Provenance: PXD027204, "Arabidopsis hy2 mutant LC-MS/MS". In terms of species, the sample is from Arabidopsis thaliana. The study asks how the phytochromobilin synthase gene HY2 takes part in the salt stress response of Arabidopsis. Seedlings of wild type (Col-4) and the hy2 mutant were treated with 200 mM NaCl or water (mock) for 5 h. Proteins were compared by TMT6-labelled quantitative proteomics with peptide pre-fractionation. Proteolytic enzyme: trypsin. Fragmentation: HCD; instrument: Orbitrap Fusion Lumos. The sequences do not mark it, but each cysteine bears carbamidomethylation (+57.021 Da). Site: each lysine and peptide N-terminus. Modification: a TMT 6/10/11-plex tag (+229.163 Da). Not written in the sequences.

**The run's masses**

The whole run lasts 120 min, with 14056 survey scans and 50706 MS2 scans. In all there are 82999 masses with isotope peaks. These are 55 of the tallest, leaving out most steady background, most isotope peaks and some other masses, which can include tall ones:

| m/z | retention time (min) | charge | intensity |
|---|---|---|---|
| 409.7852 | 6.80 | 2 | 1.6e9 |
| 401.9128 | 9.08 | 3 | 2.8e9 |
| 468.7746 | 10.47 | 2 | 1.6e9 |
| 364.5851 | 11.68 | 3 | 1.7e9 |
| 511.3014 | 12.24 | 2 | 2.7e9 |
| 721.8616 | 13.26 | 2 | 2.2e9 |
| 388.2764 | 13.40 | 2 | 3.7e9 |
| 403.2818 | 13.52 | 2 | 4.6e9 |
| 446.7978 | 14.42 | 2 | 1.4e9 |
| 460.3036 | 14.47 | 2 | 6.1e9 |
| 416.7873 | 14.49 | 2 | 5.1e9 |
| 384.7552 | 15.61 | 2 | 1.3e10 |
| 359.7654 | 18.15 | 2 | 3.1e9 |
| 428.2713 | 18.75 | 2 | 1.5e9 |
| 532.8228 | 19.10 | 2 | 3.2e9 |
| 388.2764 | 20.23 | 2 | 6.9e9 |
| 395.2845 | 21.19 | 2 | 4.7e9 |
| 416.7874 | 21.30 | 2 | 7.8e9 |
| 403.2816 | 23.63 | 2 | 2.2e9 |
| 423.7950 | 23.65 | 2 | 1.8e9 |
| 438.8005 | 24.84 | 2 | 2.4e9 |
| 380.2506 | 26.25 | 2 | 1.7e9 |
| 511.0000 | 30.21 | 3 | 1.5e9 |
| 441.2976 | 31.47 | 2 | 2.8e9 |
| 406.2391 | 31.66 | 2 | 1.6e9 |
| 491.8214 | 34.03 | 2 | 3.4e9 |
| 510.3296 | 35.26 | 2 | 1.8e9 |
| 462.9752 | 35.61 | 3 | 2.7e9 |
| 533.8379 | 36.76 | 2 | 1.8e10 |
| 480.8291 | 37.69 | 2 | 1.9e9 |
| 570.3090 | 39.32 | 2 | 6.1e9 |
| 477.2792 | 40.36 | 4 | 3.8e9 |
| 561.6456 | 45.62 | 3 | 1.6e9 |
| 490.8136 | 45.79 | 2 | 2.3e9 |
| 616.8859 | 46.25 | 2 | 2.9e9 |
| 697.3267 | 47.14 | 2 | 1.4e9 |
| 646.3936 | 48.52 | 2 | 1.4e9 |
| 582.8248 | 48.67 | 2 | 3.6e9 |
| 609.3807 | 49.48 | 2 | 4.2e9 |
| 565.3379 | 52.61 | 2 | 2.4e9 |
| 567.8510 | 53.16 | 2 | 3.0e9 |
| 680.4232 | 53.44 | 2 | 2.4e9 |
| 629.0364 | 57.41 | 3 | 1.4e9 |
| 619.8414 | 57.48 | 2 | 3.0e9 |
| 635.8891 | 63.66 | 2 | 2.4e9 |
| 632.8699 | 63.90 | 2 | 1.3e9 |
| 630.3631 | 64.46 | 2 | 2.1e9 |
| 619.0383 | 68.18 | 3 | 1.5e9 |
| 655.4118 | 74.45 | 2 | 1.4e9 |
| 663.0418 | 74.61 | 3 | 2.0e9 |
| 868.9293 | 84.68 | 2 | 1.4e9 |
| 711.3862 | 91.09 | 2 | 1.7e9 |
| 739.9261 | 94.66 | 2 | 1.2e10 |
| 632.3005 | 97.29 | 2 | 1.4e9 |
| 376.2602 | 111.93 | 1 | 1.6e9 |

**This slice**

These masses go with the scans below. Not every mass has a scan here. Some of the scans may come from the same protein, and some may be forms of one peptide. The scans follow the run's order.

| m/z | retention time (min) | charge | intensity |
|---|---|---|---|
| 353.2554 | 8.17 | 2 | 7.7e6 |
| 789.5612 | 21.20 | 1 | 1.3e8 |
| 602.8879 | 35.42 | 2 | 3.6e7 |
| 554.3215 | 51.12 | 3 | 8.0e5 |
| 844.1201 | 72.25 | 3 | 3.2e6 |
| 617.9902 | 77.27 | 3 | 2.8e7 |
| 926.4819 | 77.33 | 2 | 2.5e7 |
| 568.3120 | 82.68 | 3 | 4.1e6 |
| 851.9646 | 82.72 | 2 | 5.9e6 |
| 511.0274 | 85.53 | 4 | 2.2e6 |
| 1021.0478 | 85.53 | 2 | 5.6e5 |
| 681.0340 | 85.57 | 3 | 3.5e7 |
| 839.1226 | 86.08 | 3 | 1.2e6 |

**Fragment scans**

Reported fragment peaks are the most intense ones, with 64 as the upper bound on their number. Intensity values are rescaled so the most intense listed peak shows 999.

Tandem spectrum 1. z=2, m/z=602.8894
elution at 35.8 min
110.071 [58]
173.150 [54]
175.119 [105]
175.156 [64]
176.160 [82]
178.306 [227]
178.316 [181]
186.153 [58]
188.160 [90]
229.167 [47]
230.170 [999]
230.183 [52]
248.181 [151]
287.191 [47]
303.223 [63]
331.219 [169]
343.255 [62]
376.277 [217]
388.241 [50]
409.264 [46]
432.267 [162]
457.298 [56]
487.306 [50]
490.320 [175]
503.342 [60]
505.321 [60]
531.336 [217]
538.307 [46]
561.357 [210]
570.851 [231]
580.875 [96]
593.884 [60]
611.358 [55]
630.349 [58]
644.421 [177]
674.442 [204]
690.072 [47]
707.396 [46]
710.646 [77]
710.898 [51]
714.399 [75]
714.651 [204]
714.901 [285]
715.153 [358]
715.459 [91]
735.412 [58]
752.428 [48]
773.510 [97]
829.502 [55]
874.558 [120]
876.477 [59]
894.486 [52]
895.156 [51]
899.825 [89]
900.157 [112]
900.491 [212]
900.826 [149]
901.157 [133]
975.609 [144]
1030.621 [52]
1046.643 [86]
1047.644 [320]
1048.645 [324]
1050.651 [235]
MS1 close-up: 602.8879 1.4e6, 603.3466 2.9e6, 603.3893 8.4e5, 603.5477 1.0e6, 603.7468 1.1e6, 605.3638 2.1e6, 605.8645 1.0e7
Matches:
1. TTVLANK (99%)
Source protein: Branched-chain-amino-acid aminotransferase 5, chloroplastic (BCAT5, Q9FYA6)
Ions assigned: y1 376.277, y2 490.320, y3 561.357, y4 674.442, y5 773.510, y6 874.558, b1 331.219, b2 432.267, b3 531.336, b4 644.421, b5 715.459, b6 829.502, a1 303.223, a3 503.342, parent-18^2 593.884, cleaved tag 230.170

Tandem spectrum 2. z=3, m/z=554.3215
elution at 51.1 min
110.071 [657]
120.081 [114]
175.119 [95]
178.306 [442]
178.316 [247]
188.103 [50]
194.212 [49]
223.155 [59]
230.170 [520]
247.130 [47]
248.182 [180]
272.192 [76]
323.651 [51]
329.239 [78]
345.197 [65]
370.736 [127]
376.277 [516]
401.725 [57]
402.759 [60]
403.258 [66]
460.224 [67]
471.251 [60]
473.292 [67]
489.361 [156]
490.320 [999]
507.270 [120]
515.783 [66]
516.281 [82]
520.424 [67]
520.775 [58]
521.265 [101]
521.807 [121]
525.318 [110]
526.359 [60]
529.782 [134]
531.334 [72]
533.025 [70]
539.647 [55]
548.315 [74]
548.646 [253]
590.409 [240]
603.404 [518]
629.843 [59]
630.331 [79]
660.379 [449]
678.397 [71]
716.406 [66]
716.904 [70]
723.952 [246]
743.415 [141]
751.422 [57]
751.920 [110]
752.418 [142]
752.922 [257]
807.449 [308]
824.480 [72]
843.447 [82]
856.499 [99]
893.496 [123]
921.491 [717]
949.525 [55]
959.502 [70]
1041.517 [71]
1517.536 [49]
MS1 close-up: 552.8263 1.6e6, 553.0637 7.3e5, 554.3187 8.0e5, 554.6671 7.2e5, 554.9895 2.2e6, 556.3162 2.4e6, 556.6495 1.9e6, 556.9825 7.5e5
Matches:
1. VTTEFNHINK (99%)
Source protein: Serine/threonine-protein phosphatase (AT9943_LOCUS11533, A0A7G2EP35)
Ions assigned: y1 376.277, y2 490.320, y3 603.404, y4^2 370.736, b1 329.239, b3 531.334, b4 660.379, b5 807.449, b6 921.491, b7^2 529.782, y2-17 473.292, b7-17 1041.517, b7-18^2 520.775, b7-17^2 521.265, a6 893.496, parent-18^3 548.315, parent-17^3 548.646, imm(H) 110.071, imm(F) 120.081, cleaved tag 230.170

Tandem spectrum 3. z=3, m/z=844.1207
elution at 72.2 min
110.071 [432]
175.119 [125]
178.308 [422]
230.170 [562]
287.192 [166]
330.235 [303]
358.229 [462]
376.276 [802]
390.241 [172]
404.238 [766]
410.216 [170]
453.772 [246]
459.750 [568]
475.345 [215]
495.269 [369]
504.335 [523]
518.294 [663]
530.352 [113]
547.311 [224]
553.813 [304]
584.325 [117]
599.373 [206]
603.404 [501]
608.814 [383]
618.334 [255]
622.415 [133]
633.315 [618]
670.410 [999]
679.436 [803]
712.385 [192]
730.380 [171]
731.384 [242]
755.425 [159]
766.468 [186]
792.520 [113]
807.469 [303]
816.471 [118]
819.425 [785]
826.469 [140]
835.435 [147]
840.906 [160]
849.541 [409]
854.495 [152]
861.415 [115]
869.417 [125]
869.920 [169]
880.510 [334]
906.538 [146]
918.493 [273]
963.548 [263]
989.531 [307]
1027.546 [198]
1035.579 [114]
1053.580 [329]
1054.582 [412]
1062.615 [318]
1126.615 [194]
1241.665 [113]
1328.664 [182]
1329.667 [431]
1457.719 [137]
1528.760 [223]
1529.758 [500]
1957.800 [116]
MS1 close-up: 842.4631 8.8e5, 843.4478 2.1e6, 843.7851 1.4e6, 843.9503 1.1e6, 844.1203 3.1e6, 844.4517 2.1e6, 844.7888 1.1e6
Matches:
1. M(ox)VASGQVASTGAVVM(ox)NYVQK (99%)
Source protein: Serine/threonine-protein phosphatase (AT9943_LOCUS11533, A0A7G2EP35)
Ions assigned: y1 376.276, y2 504.335, y3 603.404, y4 766.468, y5 880.510, y6 1027.546, y7 1126.615, b3 547.311, b6 819.425, b7 918.493, b8 989.531, y6-64 963.548, y7-64 1062.615, b6-64 755.425, b7-64 854.495, b12-64 1241.665, cleaved tag 230.170
Probable second peptide in the scan: GAPEQILDLCNAR (2+, m/z 843.45): y1 175.119, b2 358.229, b4 584.325, y5 633.315, b5 712.385, b8 1053.580, y11 1328.664

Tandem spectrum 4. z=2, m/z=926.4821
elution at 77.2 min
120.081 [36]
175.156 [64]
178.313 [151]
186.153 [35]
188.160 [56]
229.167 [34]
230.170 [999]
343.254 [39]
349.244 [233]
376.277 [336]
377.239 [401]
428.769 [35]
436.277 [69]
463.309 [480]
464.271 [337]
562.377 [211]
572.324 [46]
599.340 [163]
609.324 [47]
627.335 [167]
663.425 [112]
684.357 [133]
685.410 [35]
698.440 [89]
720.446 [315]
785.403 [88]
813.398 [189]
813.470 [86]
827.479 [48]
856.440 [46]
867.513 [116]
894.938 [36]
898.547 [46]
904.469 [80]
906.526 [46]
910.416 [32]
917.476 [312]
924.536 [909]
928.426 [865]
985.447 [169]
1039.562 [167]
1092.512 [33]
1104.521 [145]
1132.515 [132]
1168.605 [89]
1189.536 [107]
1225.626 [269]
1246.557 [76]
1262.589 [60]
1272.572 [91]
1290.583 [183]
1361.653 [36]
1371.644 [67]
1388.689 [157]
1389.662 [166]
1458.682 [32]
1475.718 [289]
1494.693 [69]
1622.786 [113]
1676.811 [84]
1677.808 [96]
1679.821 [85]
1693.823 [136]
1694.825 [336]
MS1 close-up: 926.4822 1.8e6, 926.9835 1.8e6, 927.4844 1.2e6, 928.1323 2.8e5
Matches:
1. FSYGEDGFGTVSK (99%)
Source protein: Branched-chain-amino-acid aminotransferase 5, chloroplastic (BCAT5, Q9FYA6)
Ions assigned: y1 376.277, y2 463.309, y3 562.377, y4 663.425, y5 720.446, y6 867.513, y7 924.536, y8 1039.562, y9 1168.605, y10 1225.626, y11 1388.689, y12 1475.718, b1 377.239, b2 464.271, b3 627.335, b4 684.357, b5 813.398, b6 928.426, b7 985.447, b8 1132.515, b9 1189.536, b10 1290.583, b11 1389.662, y7-18 906.526, b3-18 609.324, b6-18 910.416, b10-18 1272.572, b11-18 1371.644, b12-18 1458.682, a1 349.244, a2 436.277, a3 599.340, a5 785.403, a8 1104.521, a10 1262.589, a11 1361.653, parent-18^2 917.476, imm(F) 120.081, cleaved tag 230.170

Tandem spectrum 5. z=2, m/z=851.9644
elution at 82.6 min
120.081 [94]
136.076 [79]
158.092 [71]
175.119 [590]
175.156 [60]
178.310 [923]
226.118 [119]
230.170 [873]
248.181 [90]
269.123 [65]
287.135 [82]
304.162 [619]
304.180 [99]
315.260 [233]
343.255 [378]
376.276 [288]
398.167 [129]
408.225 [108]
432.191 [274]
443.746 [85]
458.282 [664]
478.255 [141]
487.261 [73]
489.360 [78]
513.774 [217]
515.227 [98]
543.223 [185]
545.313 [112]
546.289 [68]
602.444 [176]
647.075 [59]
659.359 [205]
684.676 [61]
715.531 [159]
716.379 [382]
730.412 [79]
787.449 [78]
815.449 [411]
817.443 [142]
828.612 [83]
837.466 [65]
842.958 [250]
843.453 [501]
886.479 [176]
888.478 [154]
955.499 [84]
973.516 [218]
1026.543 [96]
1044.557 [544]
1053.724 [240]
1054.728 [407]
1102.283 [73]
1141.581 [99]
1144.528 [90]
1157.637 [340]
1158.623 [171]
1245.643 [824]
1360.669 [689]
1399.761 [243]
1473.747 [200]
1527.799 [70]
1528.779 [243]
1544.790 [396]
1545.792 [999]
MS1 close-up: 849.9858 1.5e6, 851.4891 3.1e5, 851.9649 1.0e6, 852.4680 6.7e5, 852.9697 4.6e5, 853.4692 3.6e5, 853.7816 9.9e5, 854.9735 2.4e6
Matches:
1. IDSNGVASALLEER (99%)
Source protein: Serine/threonine-protein phosphatase (AT9943_LOCUS11533, A0A7G2EP35)
Ions assigned: y1 175.119, y2 304.162, y4 546.289, y6 730.412, y7 817.443, y8 888.478, y12 1245.643, y13 1360.669, b1 343.255, b2 458.282, b3 545.313, b4 659.359, b5 716.379, b6 815.449, b7 886.479, b8 973.516, b9 1044.557, b10 1157.637, b12 1399.761, y1-17 158.092, y2-17 287.135, y11-17 1141.581, b8-18 955.499, b9-18 1026.543, a1 315.260, a6 787.449, parent-18^2 842.958, parent-17^2 843.453, cleaved tag 230.170

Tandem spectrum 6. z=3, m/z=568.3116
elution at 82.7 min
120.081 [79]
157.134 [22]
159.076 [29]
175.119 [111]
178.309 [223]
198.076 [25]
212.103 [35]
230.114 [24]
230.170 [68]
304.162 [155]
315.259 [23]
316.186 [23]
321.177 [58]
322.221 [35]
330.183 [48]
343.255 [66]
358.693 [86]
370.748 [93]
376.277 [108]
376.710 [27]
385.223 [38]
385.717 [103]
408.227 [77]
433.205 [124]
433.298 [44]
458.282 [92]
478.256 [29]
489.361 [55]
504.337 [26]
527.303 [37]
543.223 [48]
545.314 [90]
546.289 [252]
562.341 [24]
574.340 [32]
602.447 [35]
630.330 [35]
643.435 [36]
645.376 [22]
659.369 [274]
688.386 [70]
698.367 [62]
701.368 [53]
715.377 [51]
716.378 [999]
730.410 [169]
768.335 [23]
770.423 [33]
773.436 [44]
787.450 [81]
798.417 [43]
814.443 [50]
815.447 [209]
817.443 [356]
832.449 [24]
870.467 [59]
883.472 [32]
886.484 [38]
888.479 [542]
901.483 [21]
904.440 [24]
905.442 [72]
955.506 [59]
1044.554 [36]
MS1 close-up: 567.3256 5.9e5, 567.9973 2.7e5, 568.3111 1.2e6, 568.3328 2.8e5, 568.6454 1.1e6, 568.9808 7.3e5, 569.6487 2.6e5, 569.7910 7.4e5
Same neutral mass as scan 5, in a different charge state and at about the same time. Shared peaks include that scan's b7, b9, y1, y2, y4, y6, y7 and y8.
Matches:
1. IDSNGVASALLEER (99%)
Source protein: Serine/threonine-protein phosphatase (AT9943_LOCUS11533, A0A7G2EP35)
Ions assigned: y1 175.119, y2 304.162, y3 433.205, y4 546.289, y6 730.410, y7 817.443, y8 888.479, b1 343.255, b2 458.282, b3 545.314, b5 716.378, b6 815.447, b7 886.484, b9 1044.554, y8-18 870.467, b3-18 527.303, b5-18 698.367, b6-17 798.417, b8-18 955.506, a1 315.259, a5 688.386, a6 787.450, int. AS 159.076, int. ASA-18 212.103, int. ASA 230.114, cleaved tag 230.170
Probable second peptide in the scan: ASSVAQVVTSLQER (3+, m/z 568.66): b4 574.340, b5 645.376, b6 773.436, y7 832.449

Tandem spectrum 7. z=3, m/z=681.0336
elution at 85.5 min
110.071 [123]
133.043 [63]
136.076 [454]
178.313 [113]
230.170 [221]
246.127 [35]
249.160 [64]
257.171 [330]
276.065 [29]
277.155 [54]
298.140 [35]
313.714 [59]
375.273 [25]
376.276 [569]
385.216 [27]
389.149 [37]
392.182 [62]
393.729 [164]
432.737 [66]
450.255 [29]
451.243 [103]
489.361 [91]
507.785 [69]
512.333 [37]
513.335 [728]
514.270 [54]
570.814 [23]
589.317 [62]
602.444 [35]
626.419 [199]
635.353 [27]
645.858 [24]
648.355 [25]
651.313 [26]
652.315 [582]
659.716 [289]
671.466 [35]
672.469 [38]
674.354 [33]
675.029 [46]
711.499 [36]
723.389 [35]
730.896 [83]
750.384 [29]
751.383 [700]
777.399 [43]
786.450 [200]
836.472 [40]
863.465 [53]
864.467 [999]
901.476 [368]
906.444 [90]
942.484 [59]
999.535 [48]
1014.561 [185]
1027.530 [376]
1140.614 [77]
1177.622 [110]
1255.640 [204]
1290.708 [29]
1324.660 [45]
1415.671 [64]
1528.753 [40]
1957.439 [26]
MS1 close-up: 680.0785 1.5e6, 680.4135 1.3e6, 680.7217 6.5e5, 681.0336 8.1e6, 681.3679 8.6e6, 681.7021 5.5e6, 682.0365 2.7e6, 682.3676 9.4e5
Matches:
1. GYSDVLYLDCLHK (99%)
Source protein: Branched-chain-amino-acid aminotransferase 5, chloroplastic (BCAT5, Q9FYA6)
Ions assigned: y1 376.276, y2 513.335, y2^2 257.171, y3 626.419, y3^2 313.714, y4 786.450, y4^2 393.729, y5 901.476, y5^2 451.243, y6 1014.561, y6^2 507.785, y7 1177.622, y7^2 589.317, y8 1290.708, y8^2 645.858, b2 450.255, b4 652.315, b5 751.383, b6 864.467, b7 1027.530, b8 1140.614, b9 1255.640, b10 1415.671, b11 1528.753, y4-17^2 385.216, a5 723.389, a6 836.472, a7 999.535, parent-18^3 675.029, int. LY-28 249.160, int. DC 276.065, int. LY 277.155, int. LDC 389.149, int. YLD 392.182, imm(H) 110.071, imm(C(cam)) 133.043, imm(Y) 136.076, cleaved tag 230.170

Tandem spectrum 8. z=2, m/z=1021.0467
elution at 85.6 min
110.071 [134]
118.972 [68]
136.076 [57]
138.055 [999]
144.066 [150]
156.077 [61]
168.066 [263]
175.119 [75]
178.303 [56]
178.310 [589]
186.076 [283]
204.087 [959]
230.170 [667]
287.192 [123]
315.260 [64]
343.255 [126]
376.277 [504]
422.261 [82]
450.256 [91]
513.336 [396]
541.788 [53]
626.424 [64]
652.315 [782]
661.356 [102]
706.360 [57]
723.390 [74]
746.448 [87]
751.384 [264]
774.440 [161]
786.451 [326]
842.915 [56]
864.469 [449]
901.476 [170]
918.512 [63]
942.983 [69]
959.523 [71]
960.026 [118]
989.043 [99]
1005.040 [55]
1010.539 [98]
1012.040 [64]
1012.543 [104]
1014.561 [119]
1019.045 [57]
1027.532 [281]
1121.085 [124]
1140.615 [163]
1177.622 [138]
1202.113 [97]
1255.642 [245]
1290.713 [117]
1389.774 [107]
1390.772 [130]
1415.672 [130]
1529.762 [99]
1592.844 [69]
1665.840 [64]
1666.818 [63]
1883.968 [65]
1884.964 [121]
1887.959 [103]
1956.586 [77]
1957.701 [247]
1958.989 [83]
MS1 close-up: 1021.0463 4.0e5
The same neutral mass as scan 7, in a different charge state and at about the same time. Shared peaks include scan 7's y1, y2, y3, y4, y5, y6, y7 and y8.
Matches:
1. GYSDVLYLDCLHK (99%)
Source protein: Branched-chain-amino-acid aminotransferase 5, chloroplastic (BCAT5, Q9FYA6)
Ions assigned: y1 376.277, y2 513.336, y3 626.424, y4 786.451, y5 901.476, y6 1014.561, y7 1177.622, y8 1290.713, y9 1389.774, b1 287.192, b2 450.256, b4 652.315, b5 751.384, b6 864.469, b7 1027.532, b8 1140.615, b9 1255.642, b10 1415.672, a2 422.261, a5 723.390, parent-18^2 1012.040, parent-17^2 1012.543, imm(H) 110.071, imm(Y) 136.076, cleaved tag 230.170, y9 isotope 1390.772

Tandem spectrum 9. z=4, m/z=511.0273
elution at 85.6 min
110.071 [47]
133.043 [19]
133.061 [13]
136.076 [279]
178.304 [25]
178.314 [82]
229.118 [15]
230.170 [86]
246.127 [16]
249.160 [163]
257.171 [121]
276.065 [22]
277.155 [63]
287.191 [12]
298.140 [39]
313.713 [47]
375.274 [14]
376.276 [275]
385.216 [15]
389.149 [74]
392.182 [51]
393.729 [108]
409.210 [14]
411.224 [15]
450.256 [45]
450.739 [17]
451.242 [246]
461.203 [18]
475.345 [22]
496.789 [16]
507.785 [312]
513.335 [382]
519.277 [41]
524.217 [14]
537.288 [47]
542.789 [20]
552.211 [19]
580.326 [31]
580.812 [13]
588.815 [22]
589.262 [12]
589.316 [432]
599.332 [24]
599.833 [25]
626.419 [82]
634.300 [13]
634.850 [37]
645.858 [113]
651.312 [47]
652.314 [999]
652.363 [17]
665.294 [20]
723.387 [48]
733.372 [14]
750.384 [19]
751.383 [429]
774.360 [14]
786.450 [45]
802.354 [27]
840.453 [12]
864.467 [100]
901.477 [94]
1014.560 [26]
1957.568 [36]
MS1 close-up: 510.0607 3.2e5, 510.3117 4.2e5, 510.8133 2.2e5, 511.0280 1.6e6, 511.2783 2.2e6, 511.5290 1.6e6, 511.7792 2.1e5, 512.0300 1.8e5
The same neutral mass as scan 7, at another charge and at about the same time. Recurring here: scan 7's y4, y4^2, y5, y5^2, y6, y6^2, y7^2 and y8^2.
Matches:
1. GYSDVLYLDCLHK (99%)
Source protein: Branched-chain-amino-acid aminotransferase 5, chloroplastic (BCAT5, Q9FYA6)
Ions assigned: y1 376.276, y2 513.335, y2^2 257.171, y3 626.419, y3^2 313.713, y4 786.450, y4^2 393.729, y5 901.477, y5^2 451.242, y6 1014.560, y6^2 507.785, y7^2 589.316, y8^2 645.858, b1 287.191, b2 450.256, b3 537.288, b4 652.314, b5 751.383, b6 864.467, y4-17^2 385.216, b3-18 519.277, b4-18 634.300, b5-18 733.372, a5 723.387, int. LD 229.118, int. LY-28 249.160, int. DC 276.065, int. LY 277.155, int. LDC 389.149, int. YLD 392.182, int. YLDC 552.211, imm(H) 110.071, imm(C(cam)) 133.043, imm(Y) 136.076, cleaved tag 230.170

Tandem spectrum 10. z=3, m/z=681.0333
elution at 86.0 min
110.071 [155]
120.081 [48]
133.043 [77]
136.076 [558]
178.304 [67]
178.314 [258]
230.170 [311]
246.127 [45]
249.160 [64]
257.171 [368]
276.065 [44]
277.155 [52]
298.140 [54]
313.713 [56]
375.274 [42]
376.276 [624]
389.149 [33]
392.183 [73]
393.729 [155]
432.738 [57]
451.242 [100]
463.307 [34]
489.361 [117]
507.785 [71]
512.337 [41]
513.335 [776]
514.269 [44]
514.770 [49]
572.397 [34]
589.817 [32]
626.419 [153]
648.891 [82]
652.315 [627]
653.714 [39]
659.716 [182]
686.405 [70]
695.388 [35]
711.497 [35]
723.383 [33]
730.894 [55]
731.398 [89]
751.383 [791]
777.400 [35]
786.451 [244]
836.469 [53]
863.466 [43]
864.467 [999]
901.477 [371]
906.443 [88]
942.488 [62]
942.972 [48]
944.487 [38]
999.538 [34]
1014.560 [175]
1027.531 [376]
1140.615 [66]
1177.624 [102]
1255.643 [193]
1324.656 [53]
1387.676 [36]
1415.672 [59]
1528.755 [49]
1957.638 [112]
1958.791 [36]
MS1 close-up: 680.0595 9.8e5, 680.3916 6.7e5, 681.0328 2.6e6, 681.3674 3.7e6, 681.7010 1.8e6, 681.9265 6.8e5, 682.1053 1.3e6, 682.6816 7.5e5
The same neutral mass as scan 8, in a different charge state and at about the same time. The peaks in common include that scan's b10, y1, y2, y3, y4, y5, y6 and y7.
Matches:
1. GYSDVLYLDCLHK (99%)
Source protein: Branched-chain-amino-acid aminotransferase 5, chloroplastic (BCAT5, Q9FYA6)
Ions assigned: y1 376.276, y2 513.335, y2^2 257.171, y3 626.419, y3^2 313.713, y4 786.451, y4^2 393.729, y5 901.477, y5^2 451.242, y6 1014.560, y6^2 507.785, y7 1177.624, y9^2 695.388, b4 652.315, b5 751.383, b6 864.467, b7 1027.531, b8 1140.615, b9 1255.643, b10 1415.672, b11 1528.755, a6 836.469, a7 999.538, a10 1387.676, int. LY-28 249.160, int. DC 276.065, int. LY 277.155, int. LDC 389.149, int. YLD 392.183, imm(H) 110.071, imm(C(cam)) 133.043, imm(Y) 136.076, cleaved tag 230.170

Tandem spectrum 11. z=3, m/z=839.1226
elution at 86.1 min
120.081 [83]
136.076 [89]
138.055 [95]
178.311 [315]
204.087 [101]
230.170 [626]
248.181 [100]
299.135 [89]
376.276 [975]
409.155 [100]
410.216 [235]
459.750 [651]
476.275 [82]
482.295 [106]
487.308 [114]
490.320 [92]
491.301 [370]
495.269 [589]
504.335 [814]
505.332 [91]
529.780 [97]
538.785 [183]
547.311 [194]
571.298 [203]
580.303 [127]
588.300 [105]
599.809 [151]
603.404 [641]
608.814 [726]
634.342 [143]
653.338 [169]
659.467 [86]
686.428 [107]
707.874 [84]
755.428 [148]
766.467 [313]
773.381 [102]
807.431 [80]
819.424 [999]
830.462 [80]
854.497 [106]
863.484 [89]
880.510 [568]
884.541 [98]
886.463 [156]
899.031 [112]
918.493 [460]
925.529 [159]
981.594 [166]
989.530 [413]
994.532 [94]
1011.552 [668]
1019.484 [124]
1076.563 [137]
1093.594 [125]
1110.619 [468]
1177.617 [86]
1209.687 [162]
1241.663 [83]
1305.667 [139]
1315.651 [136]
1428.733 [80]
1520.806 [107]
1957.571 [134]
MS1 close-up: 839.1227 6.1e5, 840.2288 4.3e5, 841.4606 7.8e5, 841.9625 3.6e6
Matches:
1. M(ox)VASGQVASTGAVVMNYVQK at M+1 (99%)
Source protein: Serine/threonine-protein phosphatase (AT9943_LOCUS11533, A0A7G2EP35)
Ions assigned: y1 376.276, y2 504.335, y3 603.404, y4 766.467, y5 880.510, y6 1011.552, y7 1110.619, y8 1209.687, b2 476.275, b3 547.311, b4 634.342, b6 819.424, b7 918.493, b8 989.530, b9 1076.563, b10 1177.617, b12 1305.667, y2-17 487.308, y5-17 863.484, y6-17 994.532, y7-17 1093.594, b6-64 755.428, b7-64 854.497, b8-64 925.529, b12-64 1241.663, int. MNY 409.155, imm(Y) 136.076, cleaved tag 230.170

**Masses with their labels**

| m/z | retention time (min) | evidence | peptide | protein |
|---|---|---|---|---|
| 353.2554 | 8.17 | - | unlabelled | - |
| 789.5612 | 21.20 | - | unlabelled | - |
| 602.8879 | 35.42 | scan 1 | TTVLANK | BCAT5 |
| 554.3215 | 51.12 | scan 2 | VTTEFNHINK | Serine/threonine-protein phosphatase (A0A7G2EP35) |
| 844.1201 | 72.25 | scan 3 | M(ox)VASGQVASTGAVVM(ox)NYVQK | Serine/threonine-protein phosphatase (A0A7G2EP35) |
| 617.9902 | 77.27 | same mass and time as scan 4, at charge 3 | FSYGEDGFGTVSK | BCAT5 |
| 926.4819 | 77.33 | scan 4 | FSYGEDGFGTVSK | BCAT5 |
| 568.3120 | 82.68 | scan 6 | IDSNGVASALLEER | Serine/threonine-protein phosphatase (A0A7G2EP35) |
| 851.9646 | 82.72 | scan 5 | IDSNGVASALLEER | Serine/threonine-protein phosphatase (A0A7G2EP35) |
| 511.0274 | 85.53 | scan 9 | GYSDVLYLDCLHK | BCAT5 |
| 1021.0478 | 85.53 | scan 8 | GYSDVLYLDCLHK | BCAT5 |
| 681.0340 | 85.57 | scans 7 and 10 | GYSDVLYLDCLHK | BCAT5 |
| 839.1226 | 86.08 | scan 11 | M(ox)VASGQVASTGAVVMNYVQK at M+1 | Serine/threonine-protein phosphatase (A0A7G2EP35) |

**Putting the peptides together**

- Scans 1, 4, 7, 8, 9 and 10: 3 peptides of Branched-chain-amino-acid aminotransferase 5, chloroplastic (BCAT5, Q9FYA6). These scans cover residues 183-189, 280-292 and 378-390 of its 415 residues.
- Scans 2, 3, 5, 6 and 11: 3 peptides of Serine/threonine-protein phosphatase (AT9943_LOCUS11533, A0A7G2EP35). These scans cover residues 199-208, 1050-1069 and 1108-1121 of its 1150 residues.